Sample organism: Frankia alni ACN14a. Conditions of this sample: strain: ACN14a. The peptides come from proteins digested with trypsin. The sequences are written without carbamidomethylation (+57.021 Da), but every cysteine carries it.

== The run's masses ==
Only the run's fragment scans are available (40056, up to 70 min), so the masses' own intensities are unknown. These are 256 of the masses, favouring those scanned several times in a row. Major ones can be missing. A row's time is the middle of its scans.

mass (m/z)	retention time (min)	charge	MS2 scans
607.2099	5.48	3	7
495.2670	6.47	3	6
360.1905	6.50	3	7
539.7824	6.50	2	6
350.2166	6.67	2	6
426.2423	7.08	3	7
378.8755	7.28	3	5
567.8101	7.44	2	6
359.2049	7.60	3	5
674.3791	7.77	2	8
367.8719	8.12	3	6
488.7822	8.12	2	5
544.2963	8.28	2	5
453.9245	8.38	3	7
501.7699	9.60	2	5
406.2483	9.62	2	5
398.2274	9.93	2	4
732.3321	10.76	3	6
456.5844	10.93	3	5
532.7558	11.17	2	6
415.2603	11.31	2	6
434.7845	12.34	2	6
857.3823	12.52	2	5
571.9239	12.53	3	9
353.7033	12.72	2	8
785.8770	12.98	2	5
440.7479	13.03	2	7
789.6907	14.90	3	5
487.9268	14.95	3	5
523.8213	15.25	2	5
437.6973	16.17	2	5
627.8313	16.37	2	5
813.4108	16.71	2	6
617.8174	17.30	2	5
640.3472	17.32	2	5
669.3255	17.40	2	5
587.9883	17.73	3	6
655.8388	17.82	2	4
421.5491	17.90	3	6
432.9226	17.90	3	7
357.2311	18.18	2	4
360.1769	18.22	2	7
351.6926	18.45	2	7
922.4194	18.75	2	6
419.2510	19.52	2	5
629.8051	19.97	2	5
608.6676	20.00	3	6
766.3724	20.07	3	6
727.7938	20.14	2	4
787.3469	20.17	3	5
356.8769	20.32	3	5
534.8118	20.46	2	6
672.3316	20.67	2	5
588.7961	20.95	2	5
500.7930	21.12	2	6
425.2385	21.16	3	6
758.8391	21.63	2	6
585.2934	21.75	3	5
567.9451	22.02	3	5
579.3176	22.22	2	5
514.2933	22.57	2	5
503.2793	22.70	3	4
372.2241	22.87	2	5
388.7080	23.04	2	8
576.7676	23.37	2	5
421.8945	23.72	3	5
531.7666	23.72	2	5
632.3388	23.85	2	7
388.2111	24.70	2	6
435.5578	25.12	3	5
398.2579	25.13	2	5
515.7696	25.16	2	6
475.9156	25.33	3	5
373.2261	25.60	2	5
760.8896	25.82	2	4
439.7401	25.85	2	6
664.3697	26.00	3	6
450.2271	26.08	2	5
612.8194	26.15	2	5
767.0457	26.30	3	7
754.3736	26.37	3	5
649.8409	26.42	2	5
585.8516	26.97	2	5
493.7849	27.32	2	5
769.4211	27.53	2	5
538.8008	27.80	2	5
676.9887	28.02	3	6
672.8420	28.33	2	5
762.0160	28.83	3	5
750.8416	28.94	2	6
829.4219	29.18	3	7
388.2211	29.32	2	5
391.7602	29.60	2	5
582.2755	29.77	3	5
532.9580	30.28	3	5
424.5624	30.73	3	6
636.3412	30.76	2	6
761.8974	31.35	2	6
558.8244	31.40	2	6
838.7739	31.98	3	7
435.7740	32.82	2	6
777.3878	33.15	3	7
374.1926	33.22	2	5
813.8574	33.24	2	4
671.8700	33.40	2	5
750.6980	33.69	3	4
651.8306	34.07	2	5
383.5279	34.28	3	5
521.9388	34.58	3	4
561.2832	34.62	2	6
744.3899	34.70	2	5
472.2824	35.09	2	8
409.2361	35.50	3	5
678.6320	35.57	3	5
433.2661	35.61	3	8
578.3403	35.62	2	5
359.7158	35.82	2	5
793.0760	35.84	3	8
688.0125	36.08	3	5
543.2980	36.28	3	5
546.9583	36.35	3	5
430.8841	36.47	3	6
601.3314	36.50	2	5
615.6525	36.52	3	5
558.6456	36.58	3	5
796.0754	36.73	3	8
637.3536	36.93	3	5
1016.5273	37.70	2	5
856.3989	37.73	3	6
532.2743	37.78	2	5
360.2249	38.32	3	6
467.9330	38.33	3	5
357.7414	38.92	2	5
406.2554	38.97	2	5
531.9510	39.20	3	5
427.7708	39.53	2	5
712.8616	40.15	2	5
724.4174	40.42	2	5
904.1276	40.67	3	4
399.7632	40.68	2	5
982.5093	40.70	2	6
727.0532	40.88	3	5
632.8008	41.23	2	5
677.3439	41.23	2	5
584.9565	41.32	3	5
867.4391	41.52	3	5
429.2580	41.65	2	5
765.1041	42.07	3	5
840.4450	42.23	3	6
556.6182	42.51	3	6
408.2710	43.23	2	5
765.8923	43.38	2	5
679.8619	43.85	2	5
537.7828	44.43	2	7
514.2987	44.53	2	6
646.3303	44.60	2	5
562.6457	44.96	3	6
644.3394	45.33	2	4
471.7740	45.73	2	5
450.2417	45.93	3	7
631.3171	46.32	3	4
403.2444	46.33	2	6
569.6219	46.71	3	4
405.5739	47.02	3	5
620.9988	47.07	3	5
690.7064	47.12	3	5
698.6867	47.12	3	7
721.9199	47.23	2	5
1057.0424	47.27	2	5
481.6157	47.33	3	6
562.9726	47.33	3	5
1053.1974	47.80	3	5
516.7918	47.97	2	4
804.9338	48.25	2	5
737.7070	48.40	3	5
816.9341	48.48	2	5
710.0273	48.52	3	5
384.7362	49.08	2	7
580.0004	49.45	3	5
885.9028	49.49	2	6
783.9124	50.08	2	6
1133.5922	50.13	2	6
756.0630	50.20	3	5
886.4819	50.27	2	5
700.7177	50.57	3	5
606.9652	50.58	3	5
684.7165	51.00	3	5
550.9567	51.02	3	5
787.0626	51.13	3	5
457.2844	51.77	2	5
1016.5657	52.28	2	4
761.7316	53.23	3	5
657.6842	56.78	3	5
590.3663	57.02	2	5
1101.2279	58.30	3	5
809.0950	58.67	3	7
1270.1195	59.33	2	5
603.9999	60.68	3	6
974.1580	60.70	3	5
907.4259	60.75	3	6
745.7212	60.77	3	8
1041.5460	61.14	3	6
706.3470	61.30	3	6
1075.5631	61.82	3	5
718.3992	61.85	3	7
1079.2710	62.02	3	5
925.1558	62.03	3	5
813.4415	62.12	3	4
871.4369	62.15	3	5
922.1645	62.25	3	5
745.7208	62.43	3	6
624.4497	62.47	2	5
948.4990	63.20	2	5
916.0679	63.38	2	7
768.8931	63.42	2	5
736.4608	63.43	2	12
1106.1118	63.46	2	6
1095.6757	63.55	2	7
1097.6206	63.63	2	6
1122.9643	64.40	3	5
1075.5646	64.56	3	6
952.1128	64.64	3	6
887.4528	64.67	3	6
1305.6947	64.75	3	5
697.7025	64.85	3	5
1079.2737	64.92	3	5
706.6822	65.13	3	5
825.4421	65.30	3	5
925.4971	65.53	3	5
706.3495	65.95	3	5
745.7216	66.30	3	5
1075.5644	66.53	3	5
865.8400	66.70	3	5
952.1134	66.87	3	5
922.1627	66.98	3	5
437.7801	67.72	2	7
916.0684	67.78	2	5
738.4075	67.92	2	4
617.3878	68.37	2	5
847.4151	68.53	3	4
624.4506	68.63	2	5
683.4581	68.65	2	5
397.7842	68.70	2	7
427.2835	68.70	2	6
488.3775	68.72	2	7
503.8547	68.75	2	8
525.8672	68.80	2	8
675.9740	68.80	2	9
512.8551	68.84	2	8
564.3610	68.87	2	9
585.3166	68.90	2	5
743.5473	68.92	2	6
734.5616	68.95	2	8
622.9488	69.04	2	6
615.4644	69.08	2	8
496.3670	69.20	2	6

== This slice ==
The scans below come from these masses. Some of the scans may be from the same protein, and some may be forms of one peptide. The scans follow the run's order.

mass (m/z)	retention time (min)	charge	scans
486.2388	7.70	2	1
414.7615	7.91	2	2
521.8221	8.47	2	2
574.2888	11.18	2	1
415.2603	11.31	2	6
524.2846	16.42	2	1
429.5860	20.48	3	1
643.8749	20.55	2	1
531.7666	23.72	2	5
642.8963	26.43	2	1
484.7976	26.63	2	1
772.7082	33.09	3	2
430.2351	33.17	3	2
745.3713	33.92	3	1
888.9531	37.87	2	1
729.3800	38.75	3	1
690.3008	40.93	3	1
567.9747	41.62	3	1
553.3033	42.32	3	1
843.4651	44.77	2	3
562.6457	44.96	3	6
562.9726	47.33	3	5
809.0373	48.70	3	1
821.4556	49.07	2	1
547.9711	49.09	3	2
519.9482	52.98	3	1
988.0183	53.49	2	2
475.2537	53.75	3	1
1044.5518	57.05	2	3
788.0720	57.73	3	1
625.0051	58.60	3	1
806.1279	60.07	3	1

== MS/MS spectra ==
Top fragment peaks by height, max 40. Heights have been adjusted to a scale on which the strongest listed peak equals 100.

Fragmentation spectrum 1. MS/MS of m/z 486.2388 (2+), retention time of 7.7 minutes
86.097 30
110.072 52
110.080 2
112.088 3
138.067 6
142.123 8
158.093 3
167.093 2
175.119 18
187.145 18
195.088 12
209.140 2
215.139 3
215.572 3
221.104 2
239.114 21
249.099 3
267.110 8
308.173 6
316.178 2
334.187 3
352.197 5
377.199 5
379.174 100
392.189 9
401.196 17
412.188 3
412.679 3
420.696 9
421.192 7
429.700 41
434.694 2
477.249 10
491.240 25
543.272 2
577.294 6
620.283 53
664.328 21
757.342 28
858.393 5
Top candidate: ITHENAMR (99%)
Fragment matches:
86.097  imm(L/I)
110.072  imm(H)
112.088  imm(R-17)
158.093  y1-17
175.119  y1
187.145  a2
215.139  b2
221.104  int. TH-18
239.114  int. TH
249.099  int. HE-18
267.110  int. HE
334.187  b3-18
352.197  b3
377.199  y3
379.174  y6(2+)
420.696  y7-18(2+)
429.700  y7(2+)
491.240  y4
620.283  y5
757.342  y6
858.393  y7

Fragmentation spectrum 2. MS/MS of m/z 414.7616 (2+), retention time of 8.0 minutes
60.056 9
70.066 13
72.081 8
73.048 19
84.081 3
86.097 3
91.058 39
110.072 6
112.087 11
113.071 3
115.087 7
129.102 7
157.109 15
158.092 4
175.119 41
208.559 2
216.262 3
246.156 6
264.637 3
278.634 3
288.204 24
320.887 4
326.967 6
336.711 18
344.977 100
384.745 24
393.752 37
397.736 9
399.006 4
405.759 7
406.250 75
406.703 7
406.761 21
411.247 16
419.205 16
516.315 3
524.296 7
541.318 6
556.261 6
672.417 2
Top candidate: RVAAKGAR (40%)
Fragment matches:
72.081  imm(V)
84.081  imm(K-17)
112.087  imm(R-17)
157.109  y1-18
158.092  y1-17
175.119  y1
246.156  y2
336.711  y7(2+)
405.759  p-18(2+)
406.250  p-17(2+)
672.417  y7

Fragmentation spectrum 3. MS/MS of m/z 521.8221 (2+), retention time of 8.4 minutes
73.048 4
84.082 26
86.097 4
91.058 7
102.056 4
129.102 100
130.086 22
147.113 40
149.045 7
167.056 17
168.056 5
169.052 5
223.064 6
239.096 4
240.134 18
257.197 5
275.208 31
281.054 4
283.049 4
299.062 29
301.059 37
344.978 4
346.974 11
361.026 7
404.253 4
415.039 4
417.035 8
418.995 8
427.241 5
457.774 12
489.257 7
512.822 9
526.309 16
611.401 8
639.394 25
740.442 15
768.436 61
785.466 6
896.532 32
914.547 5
Top candidate: GRNVVLEKK (99%)
Fragment matches:
84.082  imm(K-17)
86.097  imm(L/I)
102.056  imm(E)
129.102  y1-18
130.086  y1-17
147.113  y1
257.197  y2-18
275.208  y2
404.253  y3
427.241  b4
512.822  p-18(2+)
526.309  b5
611.401  a6
639.394  b6
740.442  a7
768.436  b7
896.532  b8

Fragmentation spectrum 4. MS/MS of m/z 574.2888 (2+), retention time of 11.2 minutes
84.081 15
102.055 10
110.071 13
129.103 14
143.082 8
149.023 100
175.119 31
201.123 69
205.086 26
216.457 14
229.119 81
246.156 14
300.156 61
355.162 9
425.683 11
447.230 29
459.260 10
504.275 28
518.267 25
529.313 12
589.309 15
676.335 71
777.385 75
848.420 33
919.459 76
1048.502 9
Top candidate: VEAATSAAGGGTR (99%)
Fragment matches:
102.055  imm(E)
143.082  int. AA
175.119  y1
201.123  a2
229.119  b2
300.156  b3
447.230  y5
518.267  y6
589.309  y7
676.335  y8
777.385  y9
848.420  y10
919.459  y11
1048.502  y12

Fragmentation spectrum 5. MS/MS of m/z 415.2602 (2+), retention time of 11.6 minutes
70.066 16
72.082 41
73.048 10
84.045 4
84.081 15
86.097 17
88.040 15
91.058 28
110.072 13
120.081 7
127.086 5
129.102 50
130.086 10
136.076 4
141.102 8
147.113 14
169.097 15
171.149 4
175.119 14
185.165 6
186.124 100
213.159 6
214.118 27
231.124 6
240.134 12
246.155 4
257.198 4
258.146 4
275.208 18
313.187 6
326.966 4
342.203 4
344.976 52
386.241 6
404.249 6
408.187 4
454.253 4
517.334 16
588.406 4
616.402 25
Compared with scan 3, the neutral mass is about 213.12 Da lighter. Recurring here: that scan's y1, y2 and y3. Moved by the same mass: scan 3's b4 to 214.118 (b2 here), b5 to 313.187 (b3 here).
Top candidate: NVVLEKK (99%)
Fragment matches:
72.082  imm(V)
84.045  imm(E-18)
84.081  imm(K-17)
86.097  imm(L/I)
129.102  y1-18
130.086  y1-17
147.113  y1
185.165  int. VL-28
186.124  a2
213.159  int. VL
214.118  b2
240.134  int. EK-18
257.198  y2-18
258.146  int. EK
275.208  y2
313.187  b3
342.203  int. VLE
386.241  y3-18
404.249  y3
517.334  y4
616.402  y5

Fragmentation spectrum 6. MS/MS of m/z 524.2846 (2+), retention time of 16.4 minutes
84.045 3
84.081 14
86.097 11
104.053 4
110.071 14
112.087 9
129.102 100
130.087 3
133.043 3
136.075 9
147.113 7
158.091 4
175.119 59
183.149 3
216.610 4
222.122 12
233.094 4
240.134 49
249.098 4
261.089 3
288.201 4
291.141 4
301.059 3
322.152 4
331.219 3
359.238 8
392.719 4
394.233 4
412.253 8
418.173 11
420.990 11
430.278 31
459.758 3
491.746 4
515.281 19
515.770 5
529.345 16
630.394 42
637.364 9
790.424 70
Top candidate: EKCTVAALR (99%)
Fragment matches:
84.045  imm(E-18)
84.081  imm(K-17)
86.097  imm(L/I)
112.087  imm(R-17)
133.043  imm(C(cam))
158.091  y1-17
175.119  y1
240.134  b2-18
288.201  y2
359.238  y3
418.173  b3
430.278  y4
459.758  y8(2+)
515.281  p-18(2+)
515.770  p-17(2+)
529.345  y5
630.394  y6
790.424  y7

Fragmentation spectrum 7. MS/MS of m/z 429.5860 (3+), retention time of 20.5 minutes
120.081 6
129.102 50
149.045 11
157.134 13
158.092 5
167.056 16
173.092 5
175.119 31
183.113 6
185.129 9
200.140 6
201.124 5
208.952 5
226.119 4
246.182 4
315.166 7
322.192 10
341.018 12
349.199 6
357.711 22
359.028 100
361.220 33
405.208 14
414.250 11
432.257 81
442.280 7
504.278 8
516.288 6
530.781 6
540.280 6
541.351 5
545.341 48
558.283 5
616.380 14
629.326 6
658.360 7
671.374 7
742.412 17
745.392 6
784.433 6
Top candidate: AKDKDLALASVR (99%)
Fragment matches:
157.134  int. LA-28
158.092  y1-17
175.119  y1
183.113  b2-17
185.129  int. LA
200.140  b2
315.166  b3
361.220  y3
414.250  y4-18
432.257  y4
540.280  b5-18
545.341  y5
558.283  b5
616.380  y6
671.374  b6
742.412  b7

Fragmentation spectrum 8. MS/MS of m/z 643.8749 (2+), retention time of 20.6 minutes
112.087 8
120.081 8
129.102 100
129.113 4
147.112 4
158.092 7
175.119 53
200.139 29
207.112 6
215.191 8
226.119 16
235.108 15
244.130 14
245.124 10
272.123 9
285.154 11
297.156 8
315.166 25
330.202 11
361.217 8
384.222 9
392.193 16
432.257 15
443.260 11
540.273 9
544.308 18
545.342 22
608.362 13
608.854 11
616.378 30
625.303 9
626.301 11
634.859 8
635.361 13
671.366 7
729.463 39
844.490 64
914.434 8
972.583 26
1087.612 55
Same neutral mass as scan 7, in a different charge state and at about the same time. Shared peaks include that scan's b2, b3, b6, y1, y3, y4, y5 and y6.
Top candidate: AKDKDLALASVR (99%)
Fragment matches:
112.087  imm(R-17)
129.113  imm(R)
158.092  y1-17
175.119  y1
200.139  b2
244.130  int. KD
297.156  b3-18
315.166  b3
361.217  y3
432.257  y4
443.260  b4
540.273  b5-18
544.308  y10(2+)
545.342  y5
608.362  y11(2+)
616.378  y6
635.361  p-17(2+)
671.366  b6
729.463  y7
844.490  y8
972.583  y9
1087.612  y10

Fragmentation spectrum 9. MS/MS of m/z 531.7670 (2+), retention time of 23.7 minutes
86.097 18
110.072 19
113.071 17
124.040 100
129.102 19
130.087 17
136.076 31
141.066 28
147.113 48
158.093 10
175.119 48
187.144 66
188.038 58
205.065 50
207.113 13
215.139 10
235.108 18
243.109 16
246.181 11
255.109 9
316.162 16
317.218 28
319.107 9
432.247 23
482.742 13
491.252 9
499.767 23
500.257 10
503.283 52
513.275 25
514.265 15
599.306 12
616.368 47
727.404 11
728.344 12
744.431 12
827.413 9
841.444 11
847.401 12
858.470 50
Top candidate: GM(ox)NQLADAVK (99%)
Fragment matches:
86.097  imm(L/I)
129.102  y1-18
130.087  y1-17
141.066  b2-64
147.113  y1
205.065  b2
246.181  y2
255.109  b3-64
317.218  y3
319.107  b3
432.247  y4
499.767  p-64(2+)
503.283  y5
616.368  y6
727.404  y7-17
744.431  y7
841.444  y8-17
858.470  y8

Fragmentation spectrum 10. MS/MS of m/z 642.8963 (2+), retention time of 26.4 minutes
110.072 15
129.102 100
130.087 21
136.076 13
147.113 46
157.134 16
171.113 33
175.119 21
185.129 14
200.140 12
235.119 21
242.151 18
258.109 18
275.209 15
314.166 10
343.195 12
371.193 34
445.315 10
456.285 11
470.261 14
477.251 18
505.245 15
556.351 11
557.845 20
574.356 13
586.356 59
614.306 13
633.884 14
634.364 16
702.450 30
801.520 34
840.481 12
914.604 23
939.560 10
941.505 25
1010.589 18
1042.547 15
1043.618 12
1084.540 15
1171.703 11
Top candidate: IGAELVKEVAKK (99%)
Fragment matches:
129.102  y1-18
130.087  y1-17
147.113  y1
171.113  b2
200.140  int. AK
242.151  b3
258.109  int. GAE
275.209  y2
343.195  a4
371.193  b4
445.315  y4
456.285  int. VKEV
556.351  y5-18
557.845  y10(2+)
574.356  y5
586.356  y11(2+)
702.450  y6
801.520  y7
840.481  b8
914.604  y8
939.560  b9
1010.589  b10
1171.703  y11

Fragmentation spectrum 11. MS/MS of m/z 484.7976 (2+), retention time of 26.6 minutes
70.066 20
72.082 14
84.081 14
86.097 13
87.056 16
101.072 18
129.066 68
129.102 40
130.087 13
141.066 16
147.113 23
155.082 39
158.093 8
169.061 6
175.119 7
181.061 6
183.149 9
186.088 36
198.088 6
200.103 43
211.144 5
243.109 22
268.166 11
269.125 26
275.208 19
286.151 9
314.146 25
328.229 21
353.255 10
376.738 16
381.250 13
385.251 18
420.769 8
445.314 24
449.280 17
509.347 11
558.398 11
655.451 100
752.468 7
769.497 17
Top candidate: AGANPLGLKK (99%)
Fragment matches:
70.066  imm(P)
84.081  imm(K-17)
86.097  imm(L/I)
87.056  imm(N)
101.072  a2
129.066  b2
129.102  y1-18
130.087  y1-17
147.113  y1
158.093  int. AN-28
183.149  int. PL-28
186.088  int. AN
200.103  b3
211.144  int. PL
243.109  int. GAN
268.166  int. PLG
275.208  y2
286.151  a4
314.146  b4
328.229  y6(2+)
376.738  y7-17(2+)
381.250  int. PLGL
385.251  y7(2+)
420.769  y8(2+)
445.314  y4
449.280  y9(2+)
509.347  int. PLGLK
558.398  y5
655.451  y6
752.468  y7-17
769.497  y7

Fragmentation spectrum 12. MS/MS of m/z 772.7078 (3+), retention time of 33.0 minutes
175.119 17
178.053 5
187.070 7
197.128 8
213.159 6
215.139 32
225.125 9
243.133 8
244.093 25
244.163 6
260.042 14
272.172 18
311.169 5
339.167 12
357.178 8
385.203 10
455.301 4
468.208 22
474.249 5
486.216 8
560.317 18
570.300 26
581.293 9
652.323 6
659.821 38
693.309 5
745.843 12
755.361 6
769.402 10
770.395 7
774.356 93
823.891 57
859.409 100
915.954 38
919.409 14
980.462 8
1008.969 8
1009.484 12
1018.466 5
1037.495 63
Top candidate: ELGGEIAVGGDSGRVPESAGSSER (99%)
Fragment matches:
175.119  y1
187.070  int. GE
197.128  int. VP
215.139  a2
225.125  b2-18
243.133  b2
244.093  int. GGE
339.167  b4-18
357.178  b4
468.208  b5-18
486.216  b5
581.293  b6-18
652.323  b7-18
659.821  y13(2+)
693.309  y7
745.843  y15(2+)
769.402  b8
774.356  y16(2+)
823.891  y17(2+)
859.409  y18(2+)
915.954  y19(2+)
919.409  y9
980.462  y20(2+)
1008.969  y21(2+)
1018.466  y10
1037.495  y22(2+)

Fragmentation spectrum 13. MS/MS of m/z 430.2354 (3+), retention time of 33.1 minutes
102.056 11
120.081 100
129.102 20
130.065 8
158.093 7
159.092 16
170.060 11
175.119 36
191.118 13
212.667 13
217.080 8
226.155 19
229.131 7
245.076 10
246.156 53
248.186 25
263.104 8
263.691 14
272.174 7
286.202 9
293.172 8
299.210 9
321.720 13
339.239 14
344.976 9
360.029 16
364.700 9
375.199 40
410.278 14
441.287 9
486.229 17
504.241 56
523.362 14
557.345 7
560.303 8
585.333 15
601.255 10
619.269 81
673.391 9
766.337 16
Top candidate: PKIIAFDEEAR (98%)
Fragment matches:
102.056  imm(E)
120.081  imm(F)
158.093  y1-17
175.119  y1
217.080  int. DE-28
226.155  b2
229.131  y2-17
245.076  int. DE
246.156  y2
263.104  int. FD
339.239  b3
375.199  y3
486.229  y4-18
504.241  y4
523.362  b5
601.255  y5-18
619.269  y5
766.337  y6

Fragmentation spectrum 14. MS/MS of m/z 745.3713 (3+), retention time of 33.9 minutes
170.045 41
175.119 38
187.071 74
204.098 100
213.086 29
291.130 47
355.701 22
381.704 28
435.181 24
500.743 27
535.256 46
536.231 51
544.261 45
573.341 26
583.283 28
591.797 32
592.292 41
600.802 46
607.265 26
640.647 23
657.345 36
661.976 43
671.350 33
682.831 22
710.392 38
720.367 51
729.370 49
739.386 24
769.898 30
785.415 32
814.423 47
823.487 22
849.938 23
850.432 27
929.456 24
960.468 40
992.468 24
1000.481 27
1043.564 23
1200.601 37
Top candidate: RKAEADSGNASLLGSVAATGSSGQ (99%)
Fragment matches:
187.071  y2-17
204.098  y2
291.130  y3
435.181  y5
500.743  b10(2+)
535.256  b11-18(2+)
536.231  y6
544.261  b11(2+)
591.797  b12-18(2+)
592.292  b12-17(2+)
600.802  b12(2+)
607.265  y7
657.345  b13(2+)
671.350  b6
720.367  b15-18(2+)
729.370  b15(2+)
769.898  b16-18(2+)
814.423  b17(2+)
849.938  b18(2+)
850.432  b18(2+) isotope
1000.481  b10
1200.601  b12

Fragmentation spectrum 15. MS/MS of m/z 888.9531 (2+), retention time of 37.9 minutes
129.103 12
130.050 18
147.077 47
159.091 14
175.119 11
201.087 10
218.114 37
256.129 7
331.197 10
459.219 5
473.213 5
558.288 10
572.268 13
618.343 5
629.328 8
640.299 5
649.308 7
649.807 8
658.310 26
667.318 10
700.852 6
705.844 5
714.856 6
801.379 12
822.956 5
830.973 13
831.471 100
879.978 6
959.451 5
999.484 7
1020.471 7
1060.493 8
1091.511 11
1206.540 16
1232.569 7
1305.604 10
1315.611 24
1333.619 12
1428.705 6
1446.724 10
Top candidate: KTNDVAGDGTTTATILAQ (99%)
Fragment matches:
130.050  y1-17
147.077  y1
201.087  y2-17
218.114  y2
331.197  y3
459.219  b4
558.288  b5
572.268  b12-18(2+)
629.328  b6
658.310  b14-18(2+)
667.318  b14(2+)
714.856  b15-18(2+)
801.379  b8
959.451  b10
1060.493  b11
1232.569  b13
1315.611  b14-18
1333.619  b14
1428.705  b15-18
1446.724  b15

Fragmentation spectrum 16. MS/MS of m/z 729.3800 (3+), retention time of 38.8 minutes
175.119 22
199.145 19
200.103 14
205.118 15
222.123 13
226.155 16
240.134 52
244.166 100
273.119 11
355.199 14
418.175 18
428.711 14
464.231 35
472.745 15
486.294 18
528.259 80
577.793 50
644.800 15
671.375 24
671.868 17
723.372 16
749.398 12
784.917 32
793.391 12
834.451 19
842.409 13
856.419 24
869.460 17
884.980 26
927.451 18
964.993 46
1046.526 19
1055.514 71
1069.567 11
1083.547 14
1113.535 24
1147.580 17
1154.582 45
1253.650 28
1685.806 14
Top candidate: EKCTVAALRAEAADVDIEPK (90%)
Fragment matches:
226.155  y2-18
240.134  b2-18
244.166  y2
355.199  y3-18
418.175  b3
428.711  b8-17(2+)
486.294  y4
723.372  p-18(3+)
749.398  y14(2+)
784.917  y15(2+)
834.451  y16(2+)
842.409  b16-17(2+)
856.419  b8-17
884.980  y17(2+)
964.993  y18(2+)

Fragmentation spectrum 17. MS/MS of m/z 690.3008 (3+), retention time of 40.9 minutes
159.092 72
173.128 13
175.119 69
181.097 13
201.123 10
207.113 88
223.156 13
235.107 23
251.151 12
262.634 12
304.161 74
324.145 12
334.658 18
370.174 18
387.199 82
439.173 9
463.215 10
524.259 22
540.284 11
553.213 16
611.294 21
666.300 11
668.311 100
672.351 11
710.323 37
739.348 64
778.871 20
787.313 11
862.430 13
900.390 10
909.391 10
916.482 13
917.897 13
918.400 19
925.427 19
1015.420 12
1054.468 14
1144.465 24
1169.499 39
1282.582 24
Top candidate: AYNDWHIDEWAGSHPDR (99%)
Fragment matches:
159.092  imm(W)
175.119  y1
207.113  a2
223.156  int. HI-28
235.107  b2
251.151  int. HI
262.634  y4(2+)
324.145  int. WH
334.658  y6(2+)
370.174  y7(2+)
387.199  y3
439.173  int. DWH
463.215  y8(2+)
524.259  y4
553.213  int. NDWH
611.294  y5
668.311  y6
710.323  y12(2+)
739.348  y7
787.313  b6
900.390  b7
909.391  y15-17(2+)
917.897  y15(2+)
918.400  y15(2+) isotope
925.427  y8
1015.420  b8
1054.468  y9
1144.465  b9
1169.499  y10
1282.582  y11

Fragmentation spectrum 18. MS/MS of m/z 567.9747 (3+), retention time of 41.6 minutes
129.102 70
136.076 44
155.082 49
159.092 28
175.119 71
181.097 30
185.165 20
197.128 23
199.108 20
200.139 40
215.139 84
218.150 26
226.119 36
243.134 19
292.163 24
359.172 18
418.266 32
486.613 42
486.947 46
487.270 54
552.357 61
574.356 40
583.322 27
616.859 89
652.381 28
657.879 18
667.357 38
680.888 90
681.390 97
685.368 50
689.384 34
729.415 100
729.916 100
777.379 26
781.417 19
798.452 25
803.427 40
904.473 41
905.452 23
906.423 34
Top candidate: KW(ox)GVPTITNDGVSIAK (70%)
Fragment matches:
129.102  y1-18
159.092  imm(W)
200.139  y2-18
218.150  y2
359.172  int. W(ox)GV
418.266  y4
487.270  b4
574.356  y6
667.357  b6-18
685.368  b6
689.384  y7
798.452  b7
803.427  y8
904.473  y9

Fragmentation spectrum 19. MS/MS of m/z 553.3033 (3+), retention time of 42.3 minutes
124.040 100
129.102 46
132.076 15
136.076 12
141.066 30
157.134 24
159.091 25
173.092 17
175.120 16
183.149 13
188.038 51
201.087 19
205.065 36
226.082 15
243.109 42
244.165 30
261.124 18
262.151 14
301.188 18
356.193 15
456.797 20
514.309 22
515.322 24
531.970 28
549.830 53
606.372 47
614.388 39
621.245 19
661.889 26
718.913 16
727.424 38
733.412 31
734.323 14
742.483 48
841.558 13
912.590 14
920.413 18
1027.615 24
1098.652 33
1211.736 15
Compared with scan 9, the neutral mass is about 595.37 Da heavier. Shared peaks include that scan's b2. Shifted by that mass: that scan's y1 to 742.483 (y7 here), y2 to 841.558 (y8 here), y3 to 912.590 (y9 here), y4 to 1027.615 (y10 here), y5 to 1098.652 (y11 here).
Top candidate: GM(ox)NQLADAVKVTLGPK (99%)
Fragment matches:
129.102  y1-18
141.066  b2-64
205.065  b2
243.109  int. NQ
244.165  y2
301.188  y3
356.193  int. NQL
456.797  y9(2+)
514.309  y10(2+)
515.322  y5
531.970  p-64(3+)
549.830  y11(2+)
606.372  y12(2+)
614.388  y6
661.889  y13-17(2+)
718.913  y14-17(2+)
727.424  y14(2+)
742.483  y7
841.558  y8
912.590  y9
1027.615  y10
1098.652  y11
1211.736  y12

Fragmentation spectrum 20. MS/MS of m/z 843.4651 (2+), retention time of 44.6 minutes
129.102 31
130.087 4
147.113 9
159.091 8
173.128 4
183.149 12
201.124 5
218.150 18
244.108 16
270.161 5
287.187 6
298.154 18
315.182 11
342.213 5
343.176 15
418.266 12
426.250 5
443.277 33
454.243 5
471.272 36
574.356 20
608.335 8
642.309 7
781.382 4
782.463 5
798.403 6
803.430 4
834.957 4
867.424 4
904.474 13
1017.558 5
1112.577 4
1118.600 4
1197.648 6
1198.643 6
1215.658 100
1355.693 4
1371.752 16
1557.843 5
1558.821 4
Top candidate: KWGVPTITNDGVSIAK (99%)
Fragment matches:
129.102  y1-18
130.087  y1-17
147.113  y1
159.091  imm(W)
201.124  y2-17
218.150  y2
244.108  int. WG
287.187  a2
298.154  b2-17
315.182  b2
343.176  int. WGV
418.266  y4
443.277  a4
454.243  b4-17
471.272  b4
574.356  y6
608.335  y12(2+)
642.309  int. PTITND
782.463  b7
803.430  y8
834.957  p-17(2+)
904.474  y9
1017.558  y10
1112.577  b10
1118.600  y11
1197.648  y12-18
1198.643  y12-17
1215.658  y12
1355.693  b13
1371.752  y14

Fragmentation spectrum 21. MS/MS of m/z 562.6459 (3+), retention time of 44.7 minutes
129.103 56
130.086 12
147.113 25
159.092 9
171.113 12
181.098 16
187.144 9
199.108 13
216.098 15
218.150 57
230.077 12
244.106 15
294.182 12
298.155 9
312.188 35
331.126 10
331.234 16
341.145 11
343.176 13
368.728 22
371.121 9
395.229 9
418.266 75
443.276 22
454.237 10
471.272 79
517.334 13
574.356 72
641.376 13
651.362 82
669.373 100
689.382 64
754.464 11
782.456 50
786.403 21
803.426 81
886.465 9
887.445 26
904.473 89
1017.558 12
The same neutral mass as scan 20, at another charge and at about the same time. The peaks in common include that scan's b7, y1, y2, y4, y6, y8, y9 and y10.
Top candidate: KWGVPTITNDGVSIAK (99%)
Fragment matches:
129.103  y1-18
130.086  y1-17
147.113  y1
159.092  imm(W)
171.113  int. PT-28
181.098  int. PT-18
199.108  int. PT
216.098  int. TN
218.150  y2
230.077  int. ND
244.106  int. WG
298.155  b2-17
331.126  int. TND
331.234  y3
343.176  int. WGV
418.266  y4
443.276  a4
471.272  b4
517.334  y5
574.356  y6
641.376  a6
651.362  b6-18
669.373  b6
689.382  y7
754.464  a7
782.456  b7
786.403  y8-17
803.426  y8
886.465  y9-18
887.445  y9-17
904.473  y9
1017.558  y10

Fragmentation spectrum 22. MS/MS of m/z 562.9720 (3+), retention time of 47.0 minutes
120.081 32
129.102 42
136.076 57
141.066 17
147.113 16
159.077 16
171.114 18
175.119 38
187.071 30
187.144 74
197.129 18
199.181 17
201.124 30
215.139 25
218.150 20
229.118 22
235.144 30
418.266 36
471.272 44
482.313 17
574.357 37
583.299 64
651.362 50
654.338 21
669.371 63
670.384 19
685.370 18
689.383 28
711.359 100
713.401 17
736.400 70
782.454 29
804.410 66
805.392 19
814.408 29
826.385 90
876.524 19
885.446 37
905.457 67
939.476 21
Relative to scan 21, this peptide measures about 0.98 Da heavier. Shared peaks include scan 21's b4, b6, b7, y1, y2, y4, y6 and y7. Shifted by that mass: scan 21's y8 to 804.410, y9 to 905.457.
Top candidate: KWGVPTITN(deam)DGVSIAK (99%)
Fragment matches:
129.102  y1-18
147.113  y1
201.124  y2-17
218.150  y2
418.266  y4
471.272  b4
574.357  y6
651.362  b6-18
669.371  b6
689.383  y7
782.454  b7
804.410  y8
905.457  y9

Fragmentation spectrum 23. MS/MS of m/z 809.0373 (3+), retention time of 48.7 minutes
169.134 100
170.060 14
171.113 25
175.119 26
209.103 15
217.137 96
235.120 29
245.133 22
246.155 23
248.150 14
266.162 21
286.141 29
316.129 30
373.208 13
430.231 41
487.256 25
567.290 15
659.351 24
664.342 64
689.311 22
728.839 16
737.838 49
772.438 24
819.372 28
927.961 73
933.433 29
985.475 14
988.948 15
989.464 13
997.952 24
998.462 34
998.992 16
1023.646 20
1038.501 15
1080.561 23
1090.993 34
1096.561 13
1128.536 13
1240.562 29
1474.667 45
Top candidate: IMWELDYPHSDSTWPHGPEK (99%)
Fragment matches:
217.137  a2
235.120  int. PH
245.133  b2
316.129  int. WE
373.208  y3
430.231  y4
567.290  y5
664.342  y6
689.311  y12(2+)
728.839  y13-18(2+)
737.838  y13(2+)
819.372  y14(2+)
933.433  y16(2+)
988.948  y17-18(2+)
997.952  y17(2+)
998.462  y17(2+) isotope
1038.501  y9
1090.993  y18(2+)
1240.562  y11
1474.667  y13

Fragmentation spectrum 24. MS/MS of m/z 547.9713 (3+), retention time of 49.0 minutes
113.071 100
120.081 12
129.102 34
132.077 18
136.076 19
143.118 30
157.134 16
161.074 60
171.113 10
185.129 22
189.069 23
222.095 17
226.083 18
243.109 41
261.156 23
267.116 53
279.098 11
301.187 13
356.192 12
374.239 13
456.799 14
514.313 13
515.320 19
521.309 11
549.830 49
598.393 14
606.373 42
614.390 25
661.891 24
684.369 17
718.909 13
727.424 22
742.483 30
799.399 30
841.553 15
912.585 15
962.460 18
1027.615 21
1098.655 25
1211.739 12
Relative to scan 19, the neutral mass is about 16.00 Da lighter. The peaks in common include scan 19's y9(2+), y10, y10(2+), y11, y11(2+), y12, y12(2+) and y14(2+). Moved by the same mass: that scan's b2 to 189.069.
Top candidate: GMNQLADAVKVTLGPK (99%)
Fragment matches:
129.102  y1-18
143.118  int. AV-28
157.134  int. LA-28
161.074  a2
171.113  int. AV
185.129  int. LA
189.069  b2
243.109  int. NQ
301.187  y3
356.192  int. NQL
456.799  y9(2+)
514.313  y10(2+)
515.320  y5
549.830  y11(2+)
606.373  y12(2+)
614.390  y6
661.891  y13-17(2+)
718.909  y14-17(2+)
727.424  y14(2+)
742.483  y7
841.553  y8
912.585  y9
1027.615  y10
1098.655  y11
1211.739  y12

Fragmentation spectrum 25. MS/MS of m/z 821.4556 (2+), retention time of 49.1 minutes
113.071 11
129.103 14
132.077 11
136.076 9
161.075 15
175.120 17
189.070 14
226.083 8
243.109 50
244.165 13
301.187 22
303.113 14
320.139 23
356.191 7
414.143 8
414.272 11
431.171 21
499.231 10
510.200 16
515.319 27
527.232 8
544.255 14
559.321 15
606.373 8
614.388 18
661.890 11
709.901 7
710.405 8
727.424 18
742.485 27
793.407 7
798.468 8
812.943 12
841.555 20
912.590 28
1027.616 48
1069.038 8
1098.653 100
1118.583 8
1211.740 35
Same neutral mass as scan 24, at another charge and at about the same time. The peaks in common include scan 24's y7, y8, y9, y10, y11, y12, y12(2+) and y14(2+).
Top candidate: GMNQLADAVKVTLGPK (99%)
Fragment matches:
129.103  y1-18
161.075  a2
189.070  b2
243.109  int. NQ
244.165  y2
301.187  y3
303.113  b3
356.191  int. NQL
414.143  b4-17
414.272  y4
431.171  b4
515.319  y5
527.232  b5-17
544.255  b5
606.373  y12(2+)
614.388  y6
661.890  y13-17(2+)
727.424  y14(2+)
742.485  y7
812.943  p-17(2+)
841.555  y8
912.590  y9
1027.616  y10
1098.653  y11
1211.740  y12

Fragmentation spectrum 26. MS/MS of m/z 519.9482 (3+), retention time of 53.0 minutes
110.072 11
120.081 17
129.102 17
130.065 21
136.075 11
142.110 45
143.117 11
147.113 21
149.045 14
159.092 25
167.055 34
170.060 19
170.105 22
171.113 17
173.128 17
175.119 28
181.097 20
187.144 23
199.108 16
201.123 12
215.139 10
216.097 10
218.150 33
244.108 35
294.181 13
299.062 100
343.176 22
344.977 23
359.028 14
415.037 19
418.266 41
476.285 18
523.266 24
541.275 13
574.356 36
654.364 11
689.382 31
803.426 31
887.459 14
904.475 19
Against scan 20, this peptide measures about 128.09 Da lighter. Recurring here: scan 20's y1, y2, y4, y6, y8 and y9. Shifted by that mass: scan 20's b4 to 343.176 (b3 here), b7 to 654.364 (b6 here).
Top candidate: WGVPTITNDGVSIAK (99%)
Fragment matches:
129.102  y1-18
147.113  y1
159.092  imm(W)
171.113  int. PT-28
181.097  int. PT-18
187.144  int. TI-28
199.108  int. PT
201.123  y2-17
215.139  int. TI
216.097  int. TN
218.150  y2
244.108  b2
343.176  b3
418.266  y4
523.266  b5-18
541.275  b5
574.356  y6
654.364  b6
689.382  y7
803.426  y8
904.475  y9

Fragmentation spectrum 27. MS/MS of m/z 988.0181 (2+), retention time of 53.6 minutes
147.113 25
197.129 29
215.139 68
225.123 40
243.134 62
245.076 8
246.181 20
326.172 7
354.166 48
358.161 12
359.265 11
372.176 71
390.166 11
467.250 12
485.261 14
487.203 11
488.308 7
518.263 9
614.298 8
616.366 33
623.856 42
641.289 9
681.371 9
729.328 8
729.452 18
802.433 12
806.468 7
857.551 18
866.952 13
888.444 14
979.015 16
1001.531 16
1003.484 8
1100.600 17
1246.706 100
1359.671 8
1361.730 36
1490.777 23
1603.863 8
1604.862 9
Top candidate: EIELEDPYEKIGAELVK (99%)
Fragment matches:
147.113  y1
215.139  a2
225.123  b2-18
243.134  b2
245.076  int. ED
246.181  y2
354.166  b3-18
358.161  int. LED
359.265  y3
372.176  b3
390.166  int. PYE
467.250  b4-18
485.261  b4
487.203  int. ELED
488.308  y4
518.263  int. PYEK
614.298  b5
616.366  y6
623.856  y11(2+)
681.371  y12(2+)
729.328  b6
729.452  y7
802.433  y14(2+)
857.551  y8
866.952  y15(2+)
979.015  p-18(2+)
1246.706  y11
1359.671  b11
1361.730  y12
1490.777  y13
1603.863  y14
1604.862  y14 isotope

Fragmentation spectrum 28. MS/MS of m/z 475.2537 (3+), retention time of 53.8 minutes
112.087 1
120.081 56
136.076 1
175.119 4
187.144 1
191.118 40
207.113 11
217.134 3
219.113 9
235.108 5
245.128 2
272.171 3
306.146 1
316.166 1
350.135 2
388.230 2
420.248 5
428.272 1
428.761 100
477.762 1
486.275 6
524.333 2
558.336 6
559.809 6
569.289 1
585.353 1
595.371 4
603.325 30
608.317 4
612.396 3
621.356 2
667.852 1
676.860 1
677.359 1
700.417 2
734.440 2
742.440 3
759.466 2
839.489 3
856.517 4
Top candidate: AFSFDPFAIRPR (99%)
Fragment matches:
112.087  imm(R-17)
120.081  imm(F)
175.119  y1
191.118  a2
207.113  int. FS-28
217.134  int. PF-28
219.113  b2
235.108  int. FS
245.128  int. PF
272.171  y2
306.146  b3
316.166  int. PFA
350.135  int. SFD
420.248  y7-17(2+)
428.272  y3
428.761  y7(2+)
477.762  y8-17(2+)
486.275  y8(2+)
524.333  y4-17
559.809  y9(2+)
585.353  int. PFAIR
595.371  y5-17
603.325  y10(2+)
612.396  y5
667.852  y11-18(2+)
676.860  y11(2+)
677.359  y11(2+) isotope
742.440  y6-17
759.466  y6
839.489  y7-17
856.517  y7

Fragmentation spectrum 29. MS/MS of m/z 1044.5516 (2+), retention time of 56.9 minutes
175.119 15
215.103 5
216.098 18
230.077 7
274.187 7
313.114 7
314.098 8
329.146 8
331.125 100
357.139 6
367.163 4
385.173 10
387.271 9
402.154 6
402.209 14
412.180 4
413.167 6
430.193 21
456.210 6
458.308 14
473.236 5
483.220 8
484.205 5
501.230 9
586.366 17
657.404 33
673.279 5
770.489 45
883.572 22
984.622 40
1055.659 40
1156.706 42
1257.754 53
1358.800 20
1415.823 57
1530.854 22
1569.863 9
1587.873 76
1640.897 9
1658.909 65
Top candidate: TNDVAGDGTTTATILAQALVR (99%)
Fragment matches:
175.119  y1
215.103  int. DV
216.098  b2
230.077  int. ND
274.187  y2
313.114  b3-18
314.098  b3-17
329.146  int. NDV
331.125  b3
387.271  y3
412.180  b4-18
413.167  b4-17
430.193  b4
458.308  y4
473.236  a5
483.220  b5-18
484.205  b5-17
501.230  b5
586.366  y5
657.404  y6
673.279  b7
770.489  y7
883.572  y8
984.622  y9
1055.659  y10
1156.706  y11
1257.754  y12
1358.800  y13
1415.823  y14
1530.854  y15
1569.863  y16-18
1587.873  y16
1640.897  y17-18
1658.909  y17

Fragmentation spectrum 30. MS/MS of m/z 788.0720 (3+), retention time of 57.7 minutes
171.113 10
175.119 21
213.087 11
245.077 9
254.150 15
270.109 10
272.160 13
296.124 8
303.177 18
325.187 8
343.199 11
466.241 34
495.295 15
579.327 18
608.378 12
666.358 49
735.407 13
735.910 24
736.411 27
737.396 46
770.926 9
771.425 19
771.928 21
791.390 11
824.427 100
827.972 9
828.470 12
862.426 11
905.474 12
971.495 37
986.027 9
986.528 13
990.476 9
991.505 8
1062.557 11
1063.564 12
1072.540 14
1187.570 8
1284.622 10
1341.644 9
Top candidate: ILAAAEEVFGELGAQASTEEVAR selected as M+1 (60%)
Fragment matches:
175.119  y1
791.390  y7
862.426  y8
990.476  y9

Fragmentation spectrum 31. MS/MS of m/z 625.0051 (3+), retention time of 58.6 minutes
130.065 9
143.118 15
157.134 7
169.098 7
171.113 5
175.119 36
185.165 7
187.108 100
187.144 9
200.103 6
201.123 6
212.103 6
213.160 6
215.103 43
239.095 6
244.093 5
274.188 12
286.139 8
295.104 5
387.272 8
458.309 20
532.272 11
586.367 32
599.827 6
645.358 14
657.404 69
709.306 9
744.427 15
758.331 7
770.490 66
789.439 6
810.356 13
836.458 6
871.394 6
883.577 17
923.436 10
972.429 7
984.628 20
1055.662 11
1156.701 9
Compared with scan 29, the neutral mass is about 215.10 Da lighter. The peaks in common include scan 29's y4, y5, y6, y7, y8, y9, y10 and y11. Moved by the same mass: scan 29's b4 to 215.103 (b2 here), b5 to 286.139 (b3 here).
Top candidate: DVAGDGTTTATILAQALVR (99%)
Fragment matches:
143.118  int. VA-28
171.113  int. VA
175.119  y1
185.165  int. LV-28
187.108  a2
200.103  int. AQ
213.160  int. LV
215.103  b2
244.093  int. AGD
274.188  y2
286.139  b3
387.272  y3
458.309  y4
586.367  y5
657.404  y6
770.490  y7
883.577  y8
972.429  b11-18
984.628  y9
1055.662  y10
1156.701  y11

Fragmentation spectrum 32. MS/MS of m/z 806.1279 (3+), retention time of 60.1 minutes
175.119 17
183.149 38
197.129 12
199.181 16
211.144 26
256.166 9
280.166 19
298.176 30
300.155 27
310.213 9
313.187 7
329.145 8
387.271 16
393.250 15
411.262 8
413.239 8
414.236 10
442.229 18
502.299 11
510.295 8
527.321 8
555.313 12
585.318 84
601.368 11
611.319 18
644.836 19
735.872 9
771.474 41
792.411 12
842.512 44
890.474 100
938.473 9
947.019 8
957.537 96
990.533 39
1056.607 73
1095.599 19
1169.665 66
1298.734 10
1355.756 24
Top candidate: LIPISLPVLWDPELAAEEVRR (90%)
Fragment matches:
175.119  y1
199.181  a2
256.166  int. LAA
280.166  y4(2+)
298.176  int. PIS
310.213  int. LPV
411.262  int. IPIS
585.318  y10(2+)
611.319  int. PVLWD
735.872  y12(2+)
792.411  y13(2+)
890.474  y15(2+)
947.019  y16(2+)
990.533  y17(2+)
1095.599  y19(2+)

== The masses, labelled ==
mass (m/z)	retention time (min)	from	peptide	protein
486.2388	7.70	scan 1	ITHENAMR	Amidohydrolase-related domain-containing protein (Q0RK38)
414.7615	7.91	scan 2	RVAAKGAR (only a guess)	Amidohydrolase-related domain-containing protein (Q0RK38), if the peptide is right
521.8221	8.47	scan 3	GRNVVLEKK	groEL4 (or a close relative)
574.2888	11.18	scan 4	VEAATSAAGGGTR	Uncharacterized protein (Q0RR45)
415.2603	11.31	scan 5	NVVLEKK	groEL4 (or a close relative)
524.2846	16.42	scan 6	EKCTVAALR	Amidohydrolase-related domain-containing protein (Q0RK38)
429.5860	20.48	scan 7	AKDKDLALASVR	Amidohydrolase-related domain-containing protein (Q0RK38)
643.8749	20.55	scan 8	AKDKDLALASVR	Amidohydrolase-related domain-containing protein (Q0RK38)
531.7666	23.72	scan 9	GM(ox)NQLADAVK	groEL4
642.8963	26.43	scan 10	IGAELVKEVAKK	groEL4 (or a close relative)
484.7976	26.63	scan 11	AGANPLGLKK	groEL4 (or a close relative)
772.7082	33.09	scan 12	ELGGEIAVGGDSGRVPESAGSSER	Uncharacterized protein (Q0RR45)
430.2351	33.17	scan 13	PKIIAFDEEAR	groEL4
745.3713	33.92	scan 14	RKAEADSGNASLLGSVAATGSSGQ	Amidohydrolase-related domain-containing protein (Q0RK38)
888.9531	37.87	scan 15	KTNDVAGDGTTTATILAQ	groEL4 (or a close relative)
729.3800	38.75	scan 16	EKCTVAALRAEAADVDIEPK	Amidohydrolase-related domain-containing protein (Q0RK38)
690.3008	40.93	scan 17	AYNDWHIDEWAGSHPDR	Amidohydrolase-related domain-containing protein (Q0RK38)
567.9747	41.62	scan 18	KW(ox)GVPTITNDGVSIAK (uncertain)	groEL4 (or a close relative), if the peptide is right
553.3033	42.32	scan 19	GM(ox)NQLADAVKVTLGPK	groEL4
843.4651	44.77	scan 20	KWGVPTITNDGVSIAK	groEL4 (or a close relative)
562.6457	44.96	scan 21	KWGVPTITNDGVSIAK	groEL4 (or a close relative)
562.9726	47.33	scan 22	KWGVPTITN(deam)DGVSIAK	groEL4 (or a close relative)
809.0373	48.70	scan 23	IMWELDYPHSDSTWPHGPEK	Amidohydrolase-related domain-containing protein (Q0RK38)
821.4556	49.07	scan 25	GMNQLADAVKVTLGPK	groEL4
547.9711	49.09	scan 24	GMNQLADAVKVTLGPK	groEL4
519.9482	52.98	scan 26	WGVPTITNDGVSIAK	groEL4 (or a close relative)
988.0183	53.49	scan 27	EIELEDPYEKIGAELVK	groEL4 (or a close relative)
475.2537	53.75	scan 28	AFSFDPFAIRPR	Amidohydrolase-related domain-containing protein (Q0RK38)
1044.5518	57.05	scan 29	TNDVAGDGTTTATILAQALVR	groEL4 (or a close relative)
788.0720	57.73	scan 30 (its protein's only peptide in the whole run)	ILAAAEEVFGELGAQASTEEVAR selected as M+1 (uncertain)	Transcriptional regulator (Q0RLP1), if the peptide is right (rests on one peptide)
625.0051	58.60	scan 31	DVAGDGTTTATILAQALVR	groEL4 (or a close relative)
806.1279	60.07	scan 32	LIPISLPVLWDPELAAEEVRR	Amidohydrolase-related domain-containing protein (Q0RK38)

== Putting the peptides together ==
- Scans 1, 6, 7, 8, 14, 16, 17, 23, 28 and 32: 9 peptides of Amidohydrolase-related domain-containing protein (FRAAL3478, Q0RK38). These scans cover residues 119-168, 328-347, 363-402 and 407-430 of its 430 residues. Scan 2 may belong here too.
- Scans 3, 5, 9, 10, 11, 13, 15, 19, 20, 21, 22, 24, 25, 26, 27, 29 and 31: 13 peptides of Chaperonin GroEL 4 (groEL4, Q0RB64). These scans cover residues 2-12, 18-100 and 108-117 of its 540 residues. 10 of the peptides could also come from a close relative. Scan 18 may belong here too.
- Scans 4 and 12: 2 peptides of Uncharacterized protein (FRAAL1317, Q0RR45). These scans cover residues 114-137 and 249-261 of its 662 residues.